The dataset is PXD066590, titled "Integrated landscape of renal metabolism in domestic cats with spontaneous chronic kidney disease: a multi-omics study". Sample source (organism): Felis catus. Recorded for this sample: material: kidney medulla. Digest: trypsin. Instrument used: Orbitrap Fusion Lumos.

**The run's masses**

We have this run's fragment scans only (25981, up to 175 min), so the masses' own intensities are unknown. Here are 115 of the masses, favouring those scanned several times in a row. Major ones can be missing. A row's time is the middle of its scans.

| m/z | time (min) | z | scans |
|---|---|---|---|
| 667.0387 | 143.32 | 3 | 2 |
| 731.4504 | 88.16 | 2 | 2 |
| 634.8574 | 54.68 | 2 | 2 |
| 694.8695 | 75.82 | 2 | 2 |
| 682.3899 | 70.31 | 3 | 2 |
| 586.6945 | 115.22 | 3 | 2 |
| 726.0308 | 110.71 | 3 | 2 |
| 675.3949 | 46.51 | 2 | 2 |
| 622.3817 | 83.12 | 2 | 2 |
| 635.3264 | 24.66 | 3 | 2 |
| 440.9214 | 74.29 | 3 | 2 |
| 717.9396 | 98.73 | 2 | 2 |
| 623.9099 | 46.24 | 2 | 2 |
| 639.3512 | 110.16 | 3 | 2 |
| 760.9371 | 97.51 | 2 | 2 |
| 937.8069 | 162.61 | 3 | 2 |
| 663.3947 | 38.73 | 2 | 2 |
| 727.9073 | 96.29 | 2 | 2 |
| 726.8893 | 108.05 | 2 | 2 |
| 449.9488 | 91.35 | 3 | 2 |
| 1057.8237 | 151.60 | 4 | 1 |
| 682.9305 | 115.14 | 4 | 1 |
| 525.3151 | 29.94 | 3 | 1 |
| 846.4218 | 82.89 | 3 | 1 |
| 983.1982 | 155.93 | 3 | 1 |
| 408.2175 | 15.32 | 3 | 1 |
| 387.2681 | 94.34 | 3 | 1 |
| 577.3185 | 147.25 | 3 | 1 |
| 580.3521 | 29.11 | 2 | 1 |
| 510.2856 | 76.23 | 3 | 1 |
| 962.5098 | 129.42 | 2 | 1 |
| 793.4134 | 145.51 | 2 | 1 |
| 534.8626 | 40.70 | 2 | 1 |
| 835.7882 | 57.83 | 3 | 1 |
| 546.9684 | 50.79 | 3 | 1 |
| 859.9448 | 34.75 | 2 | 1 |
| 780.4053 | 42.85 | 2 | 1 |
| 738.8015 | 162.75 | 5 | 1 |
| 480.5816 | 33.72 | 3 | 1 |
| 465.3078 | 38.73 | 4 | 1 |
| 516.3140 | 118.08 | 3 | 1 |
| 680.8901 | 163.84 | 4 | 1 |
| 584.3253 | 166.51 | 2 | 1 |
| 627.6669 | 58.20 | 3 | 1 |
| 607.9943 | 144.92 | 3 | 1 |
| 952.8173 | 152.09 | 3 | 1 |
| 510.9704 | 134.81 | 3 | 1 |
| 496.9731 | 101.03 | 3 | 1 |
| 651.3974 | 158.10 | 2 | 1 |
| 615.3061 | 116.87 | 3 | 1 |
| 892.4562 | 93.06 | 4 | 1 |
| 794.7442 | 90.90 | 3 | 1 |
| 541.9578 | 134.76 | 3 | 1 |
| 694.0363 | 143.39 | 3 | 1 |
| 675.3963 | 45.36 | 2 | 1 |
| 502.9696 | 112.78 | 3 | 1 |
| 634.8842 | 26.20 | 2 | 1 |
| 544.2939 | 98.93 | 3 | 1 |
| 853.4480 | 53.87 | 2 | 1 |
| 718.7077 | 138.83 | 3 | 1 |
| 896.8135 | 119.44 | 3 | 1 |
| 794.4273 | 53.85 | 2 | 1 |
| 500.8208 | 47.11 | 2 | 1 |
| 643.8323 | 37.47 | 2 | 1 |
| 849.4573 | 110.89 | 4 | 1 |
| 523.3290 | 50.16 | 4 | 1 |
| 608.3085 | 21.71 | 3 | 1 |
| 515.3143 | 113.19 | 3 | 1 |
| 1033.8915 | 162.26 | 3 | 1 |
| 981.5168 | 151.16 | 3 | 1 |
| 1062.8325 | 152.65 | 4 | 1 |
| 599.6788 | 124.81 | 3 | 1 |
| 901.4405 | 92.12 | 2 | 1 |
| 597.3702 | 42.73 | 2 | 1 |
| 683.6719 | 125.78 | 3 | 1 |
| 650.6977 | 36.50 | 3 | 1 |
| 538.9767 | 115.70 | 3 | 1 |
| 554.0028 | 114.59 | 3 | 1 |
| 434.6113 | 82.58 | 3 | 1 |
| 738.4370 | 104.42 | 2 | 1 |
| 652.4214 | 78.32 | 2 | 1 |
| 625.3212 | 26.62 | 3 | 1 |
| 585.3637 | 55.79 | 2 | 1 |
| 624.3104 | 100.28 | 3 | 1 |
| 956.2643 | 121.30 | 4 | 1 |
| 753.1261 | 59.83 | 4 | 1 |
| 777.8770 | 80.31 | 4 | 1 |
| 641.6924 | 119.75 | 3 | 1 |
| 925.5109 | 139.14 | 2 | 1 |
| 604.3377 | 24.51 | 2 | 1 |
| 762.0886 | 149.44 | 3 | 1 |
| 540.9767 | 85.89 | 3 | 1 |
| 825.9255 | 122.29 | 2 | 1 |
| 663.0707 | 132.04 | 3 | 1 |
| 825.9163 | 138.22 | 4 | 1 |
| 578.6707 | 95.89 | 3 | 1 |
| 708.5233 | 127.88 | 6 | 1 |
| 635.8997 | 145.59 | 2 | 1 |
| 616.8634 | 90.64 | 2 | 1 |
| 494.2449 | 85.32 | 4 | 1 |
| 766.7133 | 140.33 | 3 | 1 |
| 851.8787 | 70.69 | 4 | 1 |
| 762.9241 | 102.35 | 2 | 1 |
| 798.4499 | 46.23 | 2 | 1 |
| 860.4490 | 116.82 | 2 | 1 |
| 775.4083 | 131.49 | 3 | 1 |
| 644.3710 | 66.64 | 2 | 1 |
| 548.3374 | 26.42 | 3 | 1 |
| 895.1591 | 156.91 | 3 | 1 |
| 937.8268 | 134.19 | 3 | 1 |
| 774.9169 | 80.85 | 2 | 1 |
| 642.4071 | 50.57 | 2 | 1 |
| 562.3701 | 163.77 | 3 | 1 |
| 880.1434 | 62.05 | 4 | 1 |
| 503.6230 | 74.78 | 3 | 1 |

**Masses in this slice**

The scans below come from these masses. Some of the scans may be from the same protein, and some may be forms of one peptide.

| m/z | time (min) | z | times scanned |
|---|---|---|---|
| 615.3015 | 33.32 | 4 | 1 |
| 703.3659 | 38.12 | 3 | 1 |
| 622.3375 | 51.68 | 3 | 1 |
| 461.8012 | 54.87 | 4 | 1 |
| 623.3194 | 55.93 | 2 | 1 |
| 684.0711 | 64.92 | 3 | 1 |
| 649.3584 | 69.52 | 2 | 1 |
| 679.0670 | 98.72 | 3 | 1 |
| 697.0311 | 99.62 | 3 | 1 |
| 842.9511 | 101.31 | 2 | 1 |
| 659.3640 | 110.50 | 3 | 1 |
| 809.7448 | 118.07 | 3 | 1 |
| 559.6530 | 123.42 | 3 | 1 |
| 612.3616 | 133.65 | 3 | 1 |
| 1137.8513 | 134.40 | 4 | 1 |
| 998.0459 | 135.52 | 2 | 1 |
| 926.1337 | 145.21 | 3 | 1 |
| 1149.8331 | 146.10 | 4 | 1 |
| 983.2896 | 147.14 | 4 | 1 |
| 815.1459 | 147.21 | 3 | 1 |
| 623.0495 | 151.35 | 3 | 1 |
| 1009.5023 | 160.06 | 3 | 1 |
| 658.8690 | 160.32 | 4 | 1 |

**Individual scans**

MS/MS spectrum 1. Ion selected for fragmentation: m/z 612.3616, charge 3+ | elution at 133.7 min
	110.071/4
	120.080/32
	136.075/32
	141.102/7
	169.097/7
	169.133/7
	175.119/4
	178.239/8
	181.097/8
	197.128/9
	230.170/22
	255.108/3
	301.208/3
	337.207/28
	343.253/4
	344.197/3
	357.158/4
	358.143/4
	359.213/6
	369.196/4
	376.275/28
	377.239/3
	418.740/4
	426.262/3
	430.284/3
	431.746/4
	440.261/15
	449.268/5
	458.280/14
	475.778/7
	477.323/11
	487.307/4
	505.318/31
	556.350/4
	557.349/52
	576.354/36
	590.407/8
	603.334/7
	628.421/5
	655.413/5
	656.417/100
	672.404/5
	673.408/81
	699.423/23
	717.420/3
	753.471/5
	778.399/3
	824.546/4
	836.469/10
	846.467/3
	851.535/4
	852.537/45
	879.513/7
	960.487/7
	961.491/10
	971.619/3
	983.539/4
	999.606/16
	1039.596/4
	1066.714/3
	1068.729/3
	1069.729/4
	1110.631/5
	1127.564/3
What each peak is:
376.275 y1
505.318 y2
576.354 y3
673.408 y4
337.207 y4 2+
836.469 y5
418.740 y5 2+
983.539 y6
359.213 b1
458.280 b2
557.349 b3
656.417 b4
753.471 b5
852.537 b6
999.606 b7
487.307 y2-H2O
430.284 a2
628.421 a4
824.546 a6
141.102 internal PA-CO
169.097 internal PA
169.133 internal VP-CO
197.128 internal VP
344.197 internal PVF
120.080 immonium F
136.075 immonium Y
230.170 tag ion
Proposed sequence: [+229.1629]-EVVVPVFYPAEK[+229.1629]
Confidence: secure, 99%
Alternatives: none close

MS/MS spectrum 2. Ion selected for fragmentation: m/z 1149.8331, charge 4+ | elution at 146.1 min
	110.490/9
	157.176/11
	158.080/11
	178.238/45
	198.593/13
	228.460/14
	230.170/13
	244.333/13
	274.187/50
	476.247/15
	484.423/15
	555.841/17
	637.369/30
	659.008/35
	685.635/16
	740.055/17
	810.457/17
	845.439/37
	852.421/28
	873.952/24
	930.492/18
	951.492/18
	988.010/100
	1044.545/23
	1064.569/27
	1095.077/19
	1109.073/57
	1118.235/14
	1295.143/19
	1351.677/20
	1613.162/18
What each peak is:
274.187 y2
476.247 y4
852.421 y7
951.492 y8
1064.569 y9
555.841 b6 2+
637.369 b7 2+
845.439 b10 2+
873.952 b11 2+
930.492 b12 2+
988.010 b13 2+
659.008 b13 3+
1044.545 b14 2+
1109.073 b15 2+
1295.143 b19-H2O 2+
1351.677 b20-H2O 2+
230.170 tag ion
Proposed sequence: [+229.1629]-K[+229.1629]EHSGLYQC[+57.0215]QGLDLETMASLPSEQQELLVNYVSDVR with an M+1 precursor
Confidence: probable, 85%
Alternatives: none close

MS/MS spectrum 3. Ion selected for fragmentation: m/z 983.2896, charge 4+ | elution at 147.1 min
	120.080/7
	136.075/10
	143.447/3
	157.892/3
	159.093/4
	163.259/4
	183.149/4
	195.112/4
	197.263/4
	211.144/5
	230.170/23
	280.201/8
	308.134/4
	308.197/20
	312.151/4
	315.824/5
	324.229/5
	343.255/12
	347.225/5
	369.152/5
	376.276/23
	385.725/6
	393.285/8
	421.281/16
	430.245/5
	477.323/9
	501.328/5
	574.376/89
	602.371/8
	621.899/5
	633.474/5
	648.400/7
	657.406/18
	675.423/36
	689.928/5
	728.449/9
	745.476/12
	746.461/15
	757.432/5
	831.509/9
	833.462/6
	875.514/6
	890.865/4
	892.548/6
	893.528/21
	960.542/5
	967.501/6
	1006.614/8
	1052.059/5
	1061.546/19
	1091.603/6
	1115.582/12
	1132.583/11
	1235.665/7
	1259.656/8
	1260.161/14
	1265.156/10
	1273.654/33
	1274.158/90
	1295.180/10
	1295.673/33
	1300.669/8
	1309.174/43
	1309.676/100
What each peak is:
376.276 y1
477.323 y2
574.376 y3
675.423 y4
746.461 y5
893.528 y6
1006.614 y7
657.406 y10 2+
343.255 b1
501.328 b3
602.371 b4
1061.546 b8
1132.583 b9
967.501 b16 2+
1273.654 b22 2+
1309.174 b23 2+
728.449 y5-H2O
875.514 y6-H2O
648.400 y10-H2O 2+
1300.669 b23-NH3 2+
183.149 internal PI-CO
195.112 internal PP
211.144 internal PI
308.197 internal PPI
324.229 internal PII
421.281 internal PPII
120.080 immonium F
136.075 immonium Y
159.093 immonium W
230.170 tag ion
1274.158 b22 2+ iso1
1309.676 b23 2+ iso1
Proposed sequence: [+229.1629]-LTGTWASDAYSPQGLRPVVSTEAPPIIFATPTK[+229.1629]
Confidence: secure, 99%
Alternatives: none close

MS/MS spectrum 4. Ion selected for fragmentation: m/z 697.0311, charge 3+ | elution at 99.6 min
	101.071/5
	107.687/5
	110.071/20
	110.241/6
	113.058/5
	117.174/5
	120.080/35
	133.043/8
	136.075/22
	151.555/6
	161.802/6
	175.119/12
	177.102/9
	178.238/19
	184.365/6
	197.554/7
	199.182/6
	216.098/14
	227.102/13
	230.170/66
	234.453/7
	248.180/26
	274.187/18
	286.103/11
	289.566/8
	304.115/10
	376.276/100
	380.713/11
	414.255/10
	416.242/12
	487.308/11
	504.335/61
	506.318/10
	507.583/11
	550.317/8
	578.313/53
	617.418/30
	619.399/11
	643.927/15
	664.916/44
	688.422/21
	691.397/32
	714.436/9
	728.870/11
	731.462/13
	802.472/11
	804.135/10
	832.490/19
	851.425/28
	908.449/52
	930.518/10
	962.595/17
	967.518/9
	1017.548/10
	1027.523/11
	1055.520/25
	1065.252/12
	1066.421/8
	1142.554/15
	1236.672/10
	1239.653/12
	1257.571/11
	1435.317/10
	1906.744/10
What each peak is:
376.276 y1
504.335 y2
617.418 y3
731.462 y4
578.313 b3
691.397 b4
851.425 b5
908.449 b6
1055.520 b7
1142.554 b8
1257.571 b9
487.308 y2-NH3
714.436 y4-NH3
1017.548 y7-NH3
550.317 a3
1027.523 a7
216.098 internal TN
286.103 internal SDT-H2O
304.115 internal SDT
101.071 immonium Q
120.080 immonium F
133.043 immonium C(cam)
136.075 immonium Y
230.170 tag ion
Proposed sequence: [+229.1629]-YGQIC[+57.0215]GFSDTNLQK[+229.1629]
Confidence: secure, 99%
Alternatives: none close

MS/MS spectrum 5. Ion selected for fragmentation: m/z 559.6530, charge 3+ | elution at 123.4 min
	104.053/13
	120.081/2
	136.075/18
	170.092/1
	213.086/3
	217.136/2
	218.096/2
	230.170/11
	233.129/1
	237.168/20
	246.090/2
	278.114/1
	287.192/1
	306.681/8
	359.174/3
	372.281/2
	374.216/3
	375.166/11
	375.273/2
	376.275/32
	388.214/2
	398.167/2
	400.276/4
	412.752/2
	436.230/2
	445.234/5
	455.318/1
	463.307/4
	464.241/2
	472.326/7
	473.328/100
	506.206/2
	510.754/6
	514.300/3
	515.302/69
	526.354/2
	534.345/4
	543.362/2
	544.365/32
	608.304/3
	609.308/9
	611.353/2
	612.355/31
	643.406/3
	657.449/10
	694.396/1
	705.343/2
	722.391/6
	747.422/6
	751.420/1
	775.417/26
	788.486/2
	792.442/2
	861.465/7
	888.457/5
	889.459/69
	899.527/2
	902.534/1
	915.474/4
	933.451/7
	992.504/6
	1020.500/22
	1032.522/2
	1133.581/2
What each peak is:
376.275 y1
473.328 y2
237.168 y2 2+
544.365 y3
657.449 y4
788.486 y5
902.534 y6
287.192 b1
400.276 b2
515.302 b3
612.355 b4
775.417 b5
889.459 b6
1020.500 b7
1133.581 b8
455.318 y2-H2O
526.354 y3-H2O
372.281 a2
747.422 a5
861.465 a6
992.504 a7
213.086 internal DP
218.096 internal NM-CO
246.090 internal NM
278.114 internal YN
359.174 internal NML
375.166 internal PYN
506.206 internal PYNM
104.053 immonium M
136.075 immonium Y
230.170 tag ion
Proposed sequence: [+229.1629]-GLDPYNMLAPK[+229.1629]
Confidence: secure, 99%
Alternatives: none close
Another precursor seems to contribute: [+229.1629]-IC[+57.0215]SDLDVLASK[+229.1629] (3+, m/z 560.32): y2 463.307, y3 534.345, b4 705.343, b6 933.451, b7 1032.522

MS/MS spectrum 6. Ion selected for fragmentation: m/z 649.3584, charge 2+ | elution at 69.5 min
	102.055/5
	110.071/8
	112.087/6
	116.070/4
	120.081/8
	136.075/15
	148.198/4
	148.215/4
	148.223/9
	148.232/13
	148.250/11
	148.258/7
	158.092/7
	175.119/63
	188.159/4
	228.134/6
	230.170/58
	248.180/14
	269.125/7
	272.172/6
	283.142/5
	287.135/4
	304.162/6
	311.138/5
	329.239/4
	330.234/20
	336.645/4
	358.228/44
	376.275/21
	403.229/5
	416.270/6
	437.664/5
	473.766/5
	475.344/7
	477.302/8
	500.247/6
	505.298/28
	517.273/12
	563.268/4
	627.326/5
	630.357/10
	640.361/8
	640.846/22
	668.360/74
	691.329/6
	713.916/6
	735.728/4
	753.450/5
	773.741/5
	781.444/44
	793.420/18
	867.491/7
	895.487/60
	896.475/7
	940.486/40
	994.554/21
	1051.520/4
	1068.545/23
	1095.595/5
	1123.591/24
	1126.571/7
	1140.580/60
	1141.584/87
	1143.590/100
What each peak is:
175.119 y1
304.162 y2
403.229 y3
517.273 y4
630.357 y5
793.420 y6
940.486 y7
358.228 b1
505.298 b2
668.360 b3
781.444 b4
895.487 b5
994.554 b6
1123.591 b7
158.092 y1-NH3
287.135 y2-NH3
500.247 y4-NH3
330.234 a1
477.302 a2
753.450 a4
867.491 a5
640.846 precursor-NH3 2+
228.134 internal IN
283.142 internal FY-CO
311.138 internal FY
102.055 immonium E
112.087 immonium R-NH3
120.081 immonium F
136.075 immonium Y
230.170 tag ion
Proposed sequence: [+229.1629]-QFYINVER
Confidence: secure, 99%
Alternatives: none close

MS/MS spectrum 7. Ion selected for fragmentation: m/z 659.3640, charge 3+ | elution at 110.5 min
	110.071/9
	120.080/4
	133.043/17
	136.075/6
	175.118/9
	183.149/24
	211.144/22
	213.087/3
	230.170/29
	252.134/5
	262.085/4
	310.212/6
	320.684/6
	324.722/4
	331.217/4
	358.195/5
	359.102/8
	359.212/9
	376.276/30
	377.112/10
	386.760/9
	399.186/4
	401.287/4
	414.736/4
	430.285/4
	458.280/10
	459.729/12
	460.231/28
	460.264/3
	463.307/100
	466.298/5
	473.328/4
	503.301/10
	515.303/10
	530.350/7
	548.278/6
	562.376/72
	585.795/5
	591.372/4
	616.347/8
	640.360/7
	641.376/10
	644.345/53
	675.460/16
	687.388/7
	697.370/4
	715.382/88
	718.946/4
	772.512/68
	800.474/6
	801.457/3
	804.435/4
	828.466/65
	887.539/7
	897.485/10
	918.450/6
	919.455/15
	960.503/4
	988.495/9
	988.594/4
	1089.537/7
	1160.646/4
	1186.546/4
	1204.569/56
What each peak is:
376.276 y1
463.307 y2
562.376 y3
675.460 y4
772.512 y5
386.760 y5 2+
887.539 y6
988.594 y7
359.212 b1
458.280 b2
515.303 b3
644.345 b4
715.382 b5
828.466 b6
988.495 b7
1089.537 b8
1204.569 b9
697.370 b5-H2O
331.217 a1
430.285 a2
616.347 a4
687.388 a5
800.474 a6
960.503 a7
183.149 internal PL-CO
211.144 internal PL
213.087 internal DP
262.085 internal C[+57.0215]T
310.212 internal PLV
359.102 internal C[+57.0215]TD-H2O
377.112 internal C[+57.0215]TD
133.043 immonium C(cam)
230.170 tag ion
Proposed sequence: [+229.1629]-EVGEALC[+57.0215]TDPLVSK[+229.1629]
Confidence: secure, 99%
Alternatives: none close

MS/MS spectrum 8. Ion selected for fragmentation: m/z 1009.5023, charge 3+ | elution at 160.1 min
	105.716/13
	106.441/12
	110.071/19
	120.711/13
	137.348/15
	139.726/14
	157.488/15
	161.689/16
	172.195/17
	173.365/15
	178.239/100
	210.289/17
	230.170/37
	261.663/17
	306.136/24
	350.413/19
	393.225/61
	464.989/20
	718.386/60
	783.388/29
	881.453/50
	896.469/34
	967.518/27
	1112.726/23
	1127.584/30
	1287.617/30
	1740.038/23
What each peak is:
393.225 y3
718.386 y6
881.453 y7
1127.584 y9
1287.617 y10
783.388 b5
896.469 b6
967.518 b7
230.170 tag ion
Proposed sequence: [+229.1629]-YFAGN[+0.9840]LASGGAAGATSLC[+57.0215]FVYPLDFAR
Confidence: favoured, 80%
Alternatives: none close

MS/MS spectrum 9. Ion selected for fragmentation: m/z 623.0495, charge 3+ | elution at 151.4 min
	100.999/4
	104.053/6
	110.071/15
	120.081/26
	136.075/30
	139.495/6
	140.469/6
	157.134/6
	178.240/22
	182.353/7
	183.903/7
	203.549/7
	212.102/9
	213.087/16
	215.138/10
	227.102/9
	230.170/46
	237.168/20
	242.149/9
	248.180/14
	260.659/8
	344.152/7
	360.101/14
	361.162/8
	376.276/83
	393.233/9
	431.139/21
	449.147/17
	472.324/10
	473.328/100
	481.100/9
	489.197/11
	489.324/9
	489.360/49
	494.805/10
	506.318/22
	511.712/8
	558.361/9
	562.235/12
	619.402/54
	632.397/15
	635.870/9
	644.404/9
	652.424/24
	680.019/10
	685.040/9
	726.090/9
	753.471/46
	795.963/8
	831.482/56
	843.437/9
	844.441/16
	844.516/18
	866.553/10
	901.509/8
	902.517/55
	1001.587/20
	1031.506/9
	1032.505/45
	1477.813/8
What each peak is:
376.276 y1
489.360 y2
652.424 y3
753.471 y4
866.553 y5
393.233 b1
506.318 b2
619.402 b3
831.482 b5
902.517 b6
1001.587 b7
213.087 internal PD
215.138 internal IT
136.075 immonium Y
230.170 tag ion
Proposed sequence: [+229.1629]-YLLPDAVITYIK[+229.1629]
Confidence: secure, 99%
Alternatives: none close

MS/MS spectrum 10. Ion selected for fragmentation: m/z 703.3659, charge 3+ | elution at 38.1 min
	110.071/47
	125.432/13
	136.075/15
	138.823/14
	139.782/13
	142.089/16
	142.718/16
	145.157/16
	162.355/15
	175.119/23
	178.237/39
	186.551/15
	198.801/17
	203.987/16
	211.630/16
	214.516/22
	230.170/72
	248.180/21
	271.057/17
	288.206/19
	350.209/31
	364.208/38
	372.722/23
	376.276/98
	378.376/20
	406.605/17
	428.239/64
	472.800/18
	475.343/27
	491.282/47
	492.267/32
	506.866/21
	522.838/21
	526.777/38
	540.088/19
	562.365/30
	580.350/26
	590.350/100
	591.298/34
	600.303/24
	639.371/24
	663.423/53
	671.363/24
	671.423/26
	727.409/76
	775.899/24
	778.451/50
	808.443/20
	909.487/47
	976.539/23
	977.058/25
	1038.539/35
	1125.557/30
What each peak is:
376.276 y1
475.343 y2
663.423 y4
778.451 y5
909.487 y6
1038.539 y7
1125.557 y8
491.282 b2
590.350 b3
727.409 b4
364.208 b4 2+
428.239 b5 2+
492.267 b6 2+
600.303 b8 2+
526.777 b7-H2O 2+
591.298 b8-H2O 2+
110.071 immonium H
230.170 tag ion
Proposed sequence: [+229.1629]-FNVHQQSEMDTSVK[+229.1629]
Confidence: secure, 99%
Alternatives: none close

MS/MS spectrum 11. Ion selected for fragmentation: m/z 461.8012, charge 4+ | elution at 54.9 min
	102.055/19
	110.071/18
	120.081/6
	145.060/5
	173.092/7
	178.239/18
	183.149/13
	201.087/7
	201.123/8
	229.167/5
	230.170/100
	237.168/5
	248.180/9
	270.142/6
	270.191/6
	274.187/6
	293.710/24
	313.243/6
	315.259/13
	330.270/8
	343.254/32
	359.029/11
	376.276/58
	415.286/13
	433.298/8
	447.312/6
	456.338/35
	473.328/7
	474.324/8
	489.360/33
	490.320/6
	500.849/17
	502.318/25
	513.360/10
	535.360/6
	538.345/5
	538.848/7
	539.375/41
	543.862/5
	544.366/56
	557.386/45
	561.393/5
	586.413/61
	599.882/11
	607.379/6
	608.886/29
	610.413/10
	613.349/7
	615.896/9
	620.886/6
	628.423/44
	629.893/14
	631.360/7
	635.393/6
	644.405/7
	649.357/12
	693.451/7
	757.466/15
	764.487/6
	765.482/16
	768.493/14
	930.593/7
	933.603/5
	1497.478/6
What each peak is:
376.276 y1
489.360 y2
586.413 y3
293.710 y3 2+
500.849 y5 2+
544.366 y6 2+
608.886 y7 2+
644.405 y8 2+
343.254 b1
456.338 b2
557.386 b3
628.423 b4
757.466 b5
629.893 b8 2+
535.360 y6-H2O 2+
599.882 y7-H2O 2+
539.375 b3-H2O
610.413 b4-H2O
620.886 b8-H2O 2+
315.259 a1
145.060 internal SG
173.092 internal TA
201.087 internal AE
415.286 internal GK[+229.1629]
502.318 internal SGK[+229.1629]
631.360 internal ESGK[+229.1629]
102.055 immonium E
230.170 tag ion
Proposed sequence: [+229.1629]-IITAESGK[+229.1629]PLK[+229.1629]
Confidence: secure, 99%
Alternatives: none close

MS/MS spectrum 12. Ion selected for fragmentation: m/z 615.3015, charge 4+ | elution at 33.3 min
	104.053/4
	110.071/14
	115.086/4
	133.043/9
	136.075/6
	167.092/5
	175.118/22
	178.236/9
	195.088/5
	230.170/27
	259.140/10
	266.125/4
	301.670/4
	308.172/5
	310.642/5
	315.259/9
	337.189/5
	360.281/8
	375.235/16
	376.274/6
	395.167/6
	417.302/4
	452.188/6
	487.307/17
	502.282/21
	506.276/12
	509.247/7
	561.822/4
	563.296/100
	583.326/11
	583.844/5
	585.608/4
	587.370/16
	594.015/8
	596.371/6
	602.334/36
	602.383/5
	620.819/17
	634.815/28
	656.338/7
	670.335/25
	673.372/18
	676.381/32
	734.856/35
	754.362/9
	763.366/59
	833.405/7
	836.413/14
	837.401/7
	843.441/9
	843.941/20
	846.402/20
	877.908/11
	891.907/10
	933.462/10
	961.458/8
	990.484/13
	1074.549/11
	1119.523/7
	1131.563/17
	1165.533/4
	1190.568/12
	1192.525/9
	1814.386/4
What each peak is:
175.118 y1
375.235 y3
506.276 y4
563.296 y5
676.381 y6
836.413 y7
933.462 y8
990.484 y9
1119.523 y10
1190.568 y11
487.307 b2
602.334 b3
301.670 b3 2+
673.372 b4
337.189 b4 2+
833.405 b5
961.458 b6
1074.549 b7
1131.563 b8
634.815 b9 2+
670.335 b10 2+
734.856 b11 2+
763.366 b12 2+
509.247 b12 3+
891.907 b14 2+
259.140 y2-NH3
754.362 b12-H2O 2+
167.092 internal GH-CO
195.088 internal GH
266.125 internal GHA
308.172 internal LGH
395.167 internal GHAE
104.053 immonium M
110.071 immonium H
133.043 immonium C(cam)
230.170 tag ion
Proposed sequence: K[+229.1629]EDAC[+57.0215]QLGHAEGPC[+57.0215]LGMVTR
Confidence: probable, 85%
Alternatives: [+229.1629]-KEDAC[+57.0215]QLGHAEGPC[+57.0215]LGMVTR - outside chance, 10%

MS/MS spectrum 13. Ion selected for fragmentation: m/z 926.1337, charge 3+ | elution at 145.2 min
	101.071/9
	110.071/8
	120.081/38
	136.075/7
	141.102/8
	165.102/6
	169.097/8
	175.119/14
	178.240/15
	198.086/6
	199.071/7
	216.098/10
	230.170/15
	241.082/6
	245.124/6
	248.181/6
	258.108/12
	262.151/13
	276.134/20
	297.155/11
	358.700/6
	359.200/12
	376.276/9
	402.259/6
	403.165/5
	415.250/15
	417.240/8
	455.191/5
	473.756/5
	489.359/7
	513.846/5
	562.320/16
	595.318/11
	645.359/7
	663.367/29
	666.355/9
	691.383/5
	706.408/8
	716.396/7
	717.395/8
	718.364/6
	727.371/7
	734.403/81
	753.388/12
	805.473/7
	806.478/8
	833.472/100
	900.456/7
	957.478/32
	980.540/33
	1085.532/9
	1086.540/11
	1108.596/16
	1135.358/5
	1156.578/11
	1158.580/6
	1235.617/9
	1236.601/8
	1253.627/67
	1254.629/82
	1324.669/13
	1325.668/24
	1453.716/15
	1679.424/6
What each peak is:
175.119 y1
262.151 y2
595.318 y5
666.355 y6
753.388 y7
900.456 y8
957.478 y9
1085.532 y10
1156.578 y11
1253.627 y12
1324.669 y13
1453.716 y14
415.250 b2
562.320 b3
663.367 b4
734.403 b5
833.472 b6
980.540 b7
1108.596 b8
245.124 y2-NH3
1235.617 y12-H2O
1236.601 y12-NH3
645.359 b4-H2O
716.396 b5-H2O
706.408 a5
805.473 a6
141.102 internal AP-CO
169.097 internal AP
198.086 internal QS-H2O
216.098 internal QS
258.108 internal QE
276.134 internal FQ
297.155 internal PAQ
101.071 immonium Q
120.081 immonium F
230.170 tag ion
1086.540 y10 iso1
1254.629 y12 iso1
Proposed sequence: [+229.1629]-NAFTAVFQSQEAPAQGFSASFVSR
Confidence: secure, 99%
Alternatives: none close

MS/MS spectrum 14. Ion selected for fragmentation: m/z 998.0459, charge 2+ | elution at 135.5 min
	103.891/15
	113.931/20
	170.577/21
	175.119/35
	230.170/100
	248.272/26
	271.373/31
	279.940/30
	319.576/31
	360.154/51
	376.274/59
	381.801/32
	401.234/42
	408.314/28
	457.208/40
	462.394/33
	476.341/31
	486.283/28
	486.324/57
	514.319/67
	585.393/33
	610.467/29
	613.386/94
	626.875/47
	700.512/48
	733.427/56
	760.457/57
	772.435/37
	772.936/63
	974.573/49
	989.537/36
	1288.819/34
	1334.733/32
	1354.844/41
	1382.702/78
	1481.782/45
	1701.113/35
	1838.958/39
What each peak is:
175.119 y1
1382.702 y12
1481.782 y13
401.234 b2
514.319 b3
613.386 b4
760.457 b5
486.324 a3
585.393 a4
989.537 precursor-NH3 2+
230.170 tag ion
Proposed sequence: [+229.1629]-GNLVFLTGSAQNIEFR
Confidence: probable, 90%
Alternatives: none close

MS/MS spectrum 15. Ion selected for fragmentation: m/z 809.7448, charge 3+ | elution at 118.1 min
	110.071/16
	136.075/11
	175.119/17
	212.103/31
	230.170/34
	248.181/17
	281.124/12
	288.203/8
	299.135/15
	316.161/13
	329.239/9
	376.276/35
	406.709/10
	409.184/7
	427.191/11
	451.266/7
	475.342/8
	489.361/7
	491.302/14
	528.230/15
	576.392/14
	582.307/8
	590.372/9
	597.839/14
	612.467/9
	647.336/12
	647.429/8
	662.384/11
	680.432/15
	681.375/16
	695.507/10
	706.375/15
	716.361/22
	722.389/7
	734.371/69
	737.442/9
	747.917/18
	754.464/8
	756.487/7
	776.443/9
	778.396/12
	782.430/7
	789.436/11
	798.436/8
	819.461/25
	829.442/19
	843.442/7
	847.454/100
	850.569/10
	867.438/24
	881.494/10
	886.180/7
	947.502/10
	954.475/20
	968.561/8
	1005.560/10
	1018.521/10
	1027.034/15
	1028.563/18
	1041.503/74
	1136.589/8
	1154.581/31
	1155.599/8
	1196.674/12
What each peak is:
175.119 y1
288.203 y2
451.266 y3
582.307 y4
681.375 y5
867.438 y7
954.475 y8
1041.503 y9
1154.581 y10
329.239 b1
647.336 b4
734.371 b5
847.454 b6
716.361 b5-H2O
829.442 b6-H2O
706.375 a5
819.461 a6
212.103 internal PN
281.124 internal PNS-H2O
299.135 internal PNS
427.191 internal PNSQ
136.075 immonium Y
230.170 tag ion
Proposed sequence: [+229.1629]-VC[+57.0215]GTSLPNSQLSSGEVMYLR
Confidence: secure, 99%
Alternatives: none close

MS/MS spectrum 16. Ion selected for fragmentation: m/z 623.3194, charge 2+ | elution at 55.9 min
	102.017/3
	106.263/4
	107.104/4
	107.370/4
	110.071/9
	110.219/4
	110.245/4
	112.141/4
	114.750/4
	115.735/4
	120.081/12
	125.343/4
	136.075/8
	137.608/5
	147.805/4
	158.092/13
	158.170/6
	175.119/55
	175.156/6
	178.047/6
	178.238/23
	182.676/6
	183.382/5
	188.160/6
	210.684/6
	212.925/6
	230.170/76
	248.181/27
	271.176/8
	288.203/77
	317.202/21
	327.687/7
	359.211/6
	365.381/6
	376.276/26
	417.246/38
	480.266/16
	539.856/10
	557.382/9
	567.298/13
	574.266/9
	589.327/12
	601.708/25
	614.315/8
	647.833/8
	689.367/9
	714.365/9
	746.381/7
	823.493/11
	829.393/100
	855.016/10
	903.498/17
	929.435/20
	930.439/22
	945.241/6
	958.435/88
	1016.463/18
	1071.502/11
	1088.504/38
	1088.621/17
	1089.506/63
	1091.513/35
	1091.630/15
What each peak is:
175.119 y1
288.203 y2
417.246 y3
929.435 y7
317.202 b1
480.266 b2
567.298 b3
714.365 b4
829.393 b5
958.435 b6
158.092 y1-NH3
271.176 y2-NH3
930.439 a6
614.315 precursor-H2O 2+
120.081 immonium F
136.075 immonium Y
230.170 tag ion
Proposed sequence: [+229.1629]-SYSFDEIR
Confidence: secure, 99%
Alternatives: none close

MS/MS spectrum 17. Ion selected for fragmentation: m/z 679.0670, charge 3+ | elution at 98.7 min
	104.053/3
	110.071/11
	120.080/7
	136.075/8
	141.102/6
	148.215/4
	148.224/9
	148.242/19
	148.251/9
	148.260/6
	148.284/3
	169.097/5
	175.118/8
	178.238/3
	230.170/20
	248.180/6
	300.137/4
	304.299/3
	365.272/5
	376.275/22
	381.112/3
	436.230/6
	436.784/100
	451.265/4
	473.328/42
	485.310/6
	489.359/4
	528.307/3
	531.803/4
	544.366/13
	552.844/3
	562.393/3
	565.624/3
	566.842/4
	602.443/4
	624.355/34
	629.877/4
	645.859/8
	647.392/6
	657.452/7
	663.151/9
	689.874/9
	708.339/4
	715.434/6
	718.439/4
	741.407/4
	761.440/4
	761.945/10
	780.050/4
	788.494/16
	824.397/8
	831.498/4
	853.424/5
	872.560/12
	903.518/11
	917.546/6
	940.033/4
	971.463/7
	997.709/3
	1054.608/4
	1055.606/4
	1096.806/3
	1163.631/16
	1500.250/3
Relative to scan 5, this peptide measures about 358.24 Da heavier. The peaks in common include that scan's y1, y2, y3, y4 and y5.
What each peak is:
376.275 y1
473.328 y2
544.366 y3
657.452 y4
788.494 y5
903.518 y6
1163.631 y8
872.560 b4
436.784 b4 2+
485.310 b5 2+
566.842 b6 2+
624.355 b7 2+
689.874 b8 2+
141.102 internal AP-CO
169.097 internal AP
104.053 immonium M
136.075 immonium Y
230.170 tag ion
Proposed sequence: [+229.1629]-K[+229.1629]GLDPYN[+0.9840]MLAPK[+229.1629]
Confidence: secure, 99%
Alternatives: none close

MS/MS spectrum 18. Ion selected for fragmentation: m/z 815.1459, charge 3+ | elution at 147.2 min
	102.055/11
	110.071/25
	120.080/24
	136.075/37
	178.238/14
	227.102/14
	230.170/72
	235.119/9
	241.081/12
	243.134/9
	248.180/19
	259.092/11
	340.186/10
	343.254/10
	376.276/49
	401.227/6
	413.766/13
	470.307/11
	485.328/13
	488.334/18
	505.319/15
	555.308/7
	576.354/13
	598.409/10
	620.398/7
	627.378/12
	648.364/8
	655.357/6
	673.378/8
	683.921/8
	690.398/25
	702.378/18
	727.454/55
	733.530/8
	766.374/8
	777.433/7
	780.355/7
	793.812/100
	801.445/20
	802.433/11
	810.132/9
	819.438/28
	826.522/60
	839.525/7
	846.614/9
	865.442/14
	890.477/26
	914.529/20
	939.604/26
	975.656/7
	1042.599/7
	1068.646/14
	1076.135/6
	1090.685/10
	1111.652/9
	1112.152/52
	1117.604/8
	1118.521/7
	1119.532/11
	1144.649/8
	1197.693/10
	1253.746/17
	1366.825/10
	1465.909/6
What each peak is:
376.276 y1
733.530 y2
846.614 y3
975.656 y4
488.334 y4 2+
1090.685 y5
1253.746 y6
627.378 y6 2+
1366.825 y7
683.921 y7 2+
1465.909 y8
839.525 y10 2+
766.374 b6
865.442 b7
555.308 b5-CH4SO
702.378 b6-CH4SO
801.445 b7-CH4SO
914.529 b8-CH4SO
793.812 precursor-CH4SO 3+
102.055 immonium E
120.080 immonium F
136.075 immonium Y
230.170 tag ion
Proposed sequence: [+229.1629]-GM[+15.9949]GGAFVLVLYDELK[+229.1629]K[+229.1629]
Confidence: uncertain, 50%
Alternatives: [+229.1629]-GM[+15.9949]GGAFVLVLYDEIK[+229.1629]K[+229.1629] - uncertain, 50%

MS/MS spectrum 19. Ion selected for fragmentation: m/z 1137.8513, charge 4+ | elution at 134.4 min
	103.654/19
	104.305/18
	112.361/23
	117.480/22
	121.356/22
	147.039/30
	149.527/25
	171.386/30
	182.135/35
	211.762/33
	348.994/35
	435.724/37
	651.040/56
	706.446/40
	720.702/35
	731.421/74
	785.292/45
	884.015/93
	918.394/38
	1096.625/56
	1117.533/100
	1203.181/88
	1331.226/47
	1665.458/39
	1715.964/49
What each peak is:
1117.533 y10
706.446 b8 2+
884.015 b11 2+
651.040 b13 3+
1096.625 b15 2+
731.421 b15 3+
1203.181 b17 2+
Proposed sequence: [+229.1629]-IQLHVYK[+229.1629]APEEPSIQVNPLGISVNSEEPEEVATC[+57.0215]VGR with an M+1 precursor
Confidence: uncertain, 60%
Alternatives: none close

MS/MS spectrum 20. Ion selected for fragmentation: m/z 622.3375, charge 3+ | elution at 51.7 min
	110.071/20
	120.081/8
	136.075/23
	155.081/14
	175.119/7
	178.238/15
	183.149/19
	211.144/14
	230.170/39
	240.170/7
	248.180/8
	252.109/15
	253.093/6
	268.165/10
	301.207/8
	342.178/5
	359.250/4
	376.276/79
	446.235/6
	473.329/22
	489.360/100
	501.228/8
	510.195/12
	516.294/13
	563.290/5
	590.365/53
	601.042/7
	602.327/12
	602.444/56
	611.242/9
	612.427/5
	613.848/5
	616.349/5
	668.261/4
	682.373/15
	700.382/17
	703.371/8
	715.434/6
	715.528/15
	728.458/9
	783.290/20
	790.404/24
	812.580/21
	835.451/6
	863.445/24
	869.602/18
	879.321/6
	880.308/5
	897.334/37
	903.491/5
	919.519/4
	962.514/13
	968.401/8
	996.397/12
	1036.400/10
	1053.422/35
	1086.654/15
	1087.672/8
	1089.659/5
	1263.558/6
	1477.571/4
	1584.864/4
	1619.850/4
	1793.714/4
What each peak is:
175.119 y1
446.235 y4
602.327 y6
703.371 y7
790.404 y8
903.491 y9
301.207 b1
516.294 b3
700.382 b5
863.445 b6
962.514 b7
342.178 y3-NH3
682.373 b5-H2O
835.451 a6
136.075 immonium Y
230.170 tag ion
Proposed sequence: [+229.1629]-AQSPSYVISTGVSPSR
Confidence: secure, 99%
Alternatives: none close

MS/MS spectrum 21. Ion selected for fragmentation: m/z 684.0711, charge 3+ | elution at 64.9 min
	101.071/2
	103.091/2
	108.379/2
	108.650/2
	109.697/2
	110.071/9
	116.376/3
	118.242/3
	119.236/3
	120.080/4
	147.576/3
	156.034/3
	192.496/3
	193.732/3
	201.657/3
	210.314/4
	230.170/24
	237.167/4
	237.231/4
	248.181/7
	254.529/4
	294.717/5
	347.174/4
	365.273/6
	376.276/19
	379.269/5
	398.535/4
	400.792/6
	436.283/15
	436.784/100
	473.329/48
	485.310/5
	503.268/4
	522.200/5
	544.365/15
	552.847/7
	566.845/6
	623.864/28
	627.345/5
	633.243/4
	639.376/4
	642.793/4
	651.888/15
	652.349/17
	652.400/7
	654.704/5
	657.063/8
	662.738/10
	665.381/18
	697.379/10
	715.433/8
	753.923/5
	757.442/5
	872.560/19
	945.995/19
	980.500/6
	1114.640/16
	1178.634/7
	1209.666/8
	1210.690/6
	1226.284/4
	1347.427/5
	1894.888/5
Against scan 17, the neutral mass is about 15.01 Da heavier. Recurring here: scan 17's b4, b4 2+, b5 2+, b6 2+, y1, y2 and y3. Moved by the same mass, divided by the ion's charge: scan 17's b8 2+ to 697.379, y8 to 1178.634.
What each peak is:
376.276 y1
473.329 y2
237.167 y2 2+
544.365 y3
1178.634 y8
379.269 b3 2+
872.560 b4
436.784 b4 2+
485.310 b5 2+
566.845 b6 2+
623.864 b7 2+
697.379 b8 2+
753.923 b9 2+
1114.640 y8-CH4SO
662.738 precursor-CH4SO 3+
522.200 internal PYNM[+15.9949]
230.170 tag ion
Proposed sequence: [+229.1629]-K[+229.1629]GLDPYNM[+15.9949]LAPK[+229.1629]
Confidence: secure, 99%
Alternatives: none close

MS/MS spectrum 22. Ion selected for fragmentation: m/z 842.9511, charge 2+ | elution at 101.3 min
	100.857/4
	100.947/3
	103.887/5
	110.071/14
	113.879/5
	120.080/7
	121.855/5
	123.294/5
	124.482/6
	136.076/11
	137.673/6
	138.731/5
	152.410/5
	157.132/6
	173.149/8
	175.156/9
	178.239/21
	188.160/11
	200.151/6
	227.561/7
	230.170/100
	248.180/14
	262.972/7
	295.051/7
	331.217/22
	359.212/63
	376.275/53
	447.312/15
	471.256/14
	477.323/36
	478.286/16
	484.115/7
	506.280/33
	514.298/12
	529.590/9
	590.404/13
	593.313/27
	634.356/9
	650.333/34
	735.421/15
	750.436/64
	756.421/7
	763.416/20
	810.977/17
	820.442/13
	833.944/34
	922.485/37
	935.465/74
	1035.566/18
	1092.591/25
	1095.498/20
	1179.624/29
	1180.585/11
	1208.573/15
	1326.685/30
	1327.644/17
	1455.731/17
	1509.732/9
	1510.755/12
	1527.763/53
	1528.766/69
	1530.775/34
What each peak is:
376.275 y1
477.323 y2
590.404 y3
750.436 y4
922.485 y6
1035.566 y7
1092.591 y8
1179.624 y9
1326.685 y10
359.212 b1
506.280 b2
593.313 b3
650.333 b4
763.416 b5
820.442 b6
935.465 b7
1095.498 b8
1208.573 b9
331.217 a1
478.286 a2
735.421 a5
1180.585 a9
833.944 precursor-H2O 2+
120.080 immonium F
230.170 tag ion
Proposed sequence: [+229.1629]-EFSGLGDC[+57.0215]LTK[+229.1629]
Confidence: secure, 99%
Alternatives: none close

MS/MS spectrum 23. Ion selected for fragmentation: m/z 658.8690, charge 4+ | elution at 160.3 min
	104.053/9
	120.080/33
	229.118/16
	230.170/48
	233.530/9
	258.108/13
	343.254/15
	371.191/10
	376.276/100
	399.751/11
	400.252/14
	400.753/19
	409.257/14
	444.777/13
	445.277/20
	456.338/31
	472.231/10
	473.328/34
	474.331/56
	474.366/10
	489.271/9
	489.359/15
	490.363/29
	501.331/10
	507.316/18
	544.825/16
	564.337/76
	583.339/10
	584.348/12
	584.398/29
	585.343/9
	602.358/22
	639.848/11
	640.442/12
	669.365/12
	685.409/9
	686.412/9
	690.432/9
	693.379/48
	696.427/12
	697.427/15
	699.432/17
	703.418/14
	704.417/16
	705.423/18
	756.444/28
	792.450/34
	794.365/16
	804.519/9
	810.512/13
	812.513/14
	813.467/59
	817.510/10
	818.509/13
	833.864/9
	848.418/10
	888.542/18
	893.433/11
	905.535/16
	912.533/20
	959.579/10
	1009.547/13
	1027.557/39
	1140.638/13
What each peak is:
376.276 y1
507.316 y2
564.337 y3
693.379 y4
792.450 y5
905.535 y6
343.254 b1
456.338 b2
584.398 b3
756.444 b5
813.467 b6
912.533 b7
1027.557 b8
1140.638 b9
1009.547 b8-H2O
229.118 internal DI
258.108 internal QE
371.191 internal LQE
104.053 immonium M
230.170 tag ion
Proposed sequence: [+229.1629]-IIQGDGVDINTLQEIVEGMK[+229.1629] with an M+2 precursor
Confidence: secure, 99%
Alternatives: none close

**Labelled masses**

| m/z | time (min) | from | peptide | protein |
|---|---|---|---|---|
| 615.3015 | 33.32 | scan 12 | K[+229.1629]EDAC[+57.0215]QLGHAEGPC[+57.0215]LGMVTR (site uncertain) | AMBP |
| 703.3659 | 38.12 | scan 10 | [+229.1629]-FNVHQQSEMDTSVK[+229.1629] | ITGAV |
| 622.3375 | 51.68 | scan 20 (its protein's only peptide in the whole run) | [+229.1629]-AQSPSYVISTGVSPSR | PKP4 (rests on one peptide) |
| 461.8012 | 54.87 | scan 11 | [+229.1629]-IITAESGK[+229.1629]PLK[+229.1629] | ALDH5A1 |
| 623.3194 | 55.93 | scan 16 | [+229.1629]-SYSFDEIR | NAMPT |
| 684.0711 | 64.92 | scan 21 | [+229.1629]-K[+229.1629]GLDPYNM[+15.9949]LAPK[+229.1629] | COX5B |
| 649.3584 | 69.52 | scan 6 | [+229.1629]-QFYINVER | EIF4A2 |
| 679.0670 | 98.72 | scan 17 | [+229.1629]-K[+229.1629]GLDPYN[+0.9840]MLAPK[+229.1629] | COX5B |
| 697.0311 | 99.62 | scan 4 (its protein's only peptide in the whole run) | [+229.1629]-YGQIC[+57.0215]GFSDTNLQK[+229.1629] | NLRX1 (rests on one peptide) |
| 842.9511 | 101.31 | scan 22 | [+229.1629]-EFSGLGDC[+57.0215]LTK[+229.1629] | a variant or close relative of ADP/ATP translocase (A0ABI7VVB3) |
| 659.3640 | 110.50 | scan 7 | [+229.1629]-EVGEALC[+57.0215]TDPLVSK[+229.1629] | ALDH5A1 |
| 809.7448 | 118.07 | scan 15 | [+229.1629]-VC[+57.0215]GTSLPNSQLSSGEVMYLR | CUBN |
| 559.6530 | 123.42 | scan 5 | [+229.1629]-GLDPYNMLAPK[+229.1629] | COX5B |
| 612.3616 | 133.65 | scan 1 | [+229.1629]-EVVVPVFYPAEK[+229.1629] | MCAM |
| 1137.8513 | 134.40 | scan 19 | [+229.1629]-IQLHVYK[+229.1629]APEEPSIQVNPLGISVNSEEPEEVATC[+57.0215]VGR with an M+1 precursor (uncertain) | MCAM, if the peptide is right |
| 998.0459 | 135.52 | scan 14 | [+229.1629]-GNLVFLTGSAQNIEFR | CUBN |
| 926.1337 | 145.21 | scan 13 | [+229.1629]-NAFTAVFQSQEAPAQGFSASFVSR | CUBN |
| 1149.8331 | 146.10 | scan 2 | [+229.1629]-K[+229.1629]EHSGLYQC[+57.0215]QGLDLETMASLPSEQQELLVNYVSDVR with an M+1 precursor | MCAM |
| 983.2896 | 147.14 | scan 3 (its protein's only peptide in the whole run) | [+229.1629]-LTGTWASDAYSPQGLRPVVSTEAPPIIFATPTK[+229.1629] | COX7A2L (rests on one peptide) |
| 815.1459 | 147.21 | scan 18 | [+229.1629]-GM[+15.9949]GGAFVLVLYDELK[+229.1629]K[+229.1629] (I or L uncertain) | ADP/ATP translocase (A0ABI7VVB3) |
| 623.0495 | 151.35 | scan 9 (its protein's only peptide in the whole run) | [+229.1629]-YLLPDAVITYIK[+229.1629] | NMNAT3 (rests on one peptide) |
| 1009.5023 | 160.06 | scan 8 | [+229.1629]-YFAGN[+0.9840]LASGGAAGATSLC[+57.0215]FVYPLDFAR (uncertain) | ADP/ATP translocase (A0ABI7VVB3), if the peptide is right |
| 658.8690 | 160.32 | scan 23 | [+229.1629]-IIQGDGVDINTLQEIVEGMK[+229.1629] with an M+2 precursor | NAMPT |

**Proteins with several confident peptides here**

- Scans 1 and 2: 2 peptides of Melanoma cell adhesion molecule (MCAM, A0ABI7YRR8). These scans cover residues 240-251 and 312-347 of its 685 residues. Scan 19 may belong here too.
- Scans 5, 17 and 21: 2 peptides of Cytochrome c oxidase subunit 5B, mitochondrial (COX5B, A0ABI7XDT4). These scans cover residues 57-68 of its 129 residues.
- Scans 7 and 11: 2 peptides of Succinate-semialdehyde dehydrogenase (ALDH5A1, A0ABI7ZDB1). These scans cover residues 129-139 and 254-267 of its 523 residues.
- Scans 13, 14 and 15: 3 peptides of Cubilin (CUBN, A0ABI7YTC7). These scans cover residues 46-61, 2293-2312 and 2893-2916 of its 3620 residues.
- Scans 16 and 23: 2 peptides of Nicotinamide phosphoribosyltransferase (NAMPT, A0ABI7XB65). These scans cover residues 375-394 and 495-502 of its 516 residues.
- Scans 18 and 22: 2 peptides of ADP/ATP translocase (A0ABI7VVB3) or of its close relatives. Scan 8 may belong here too.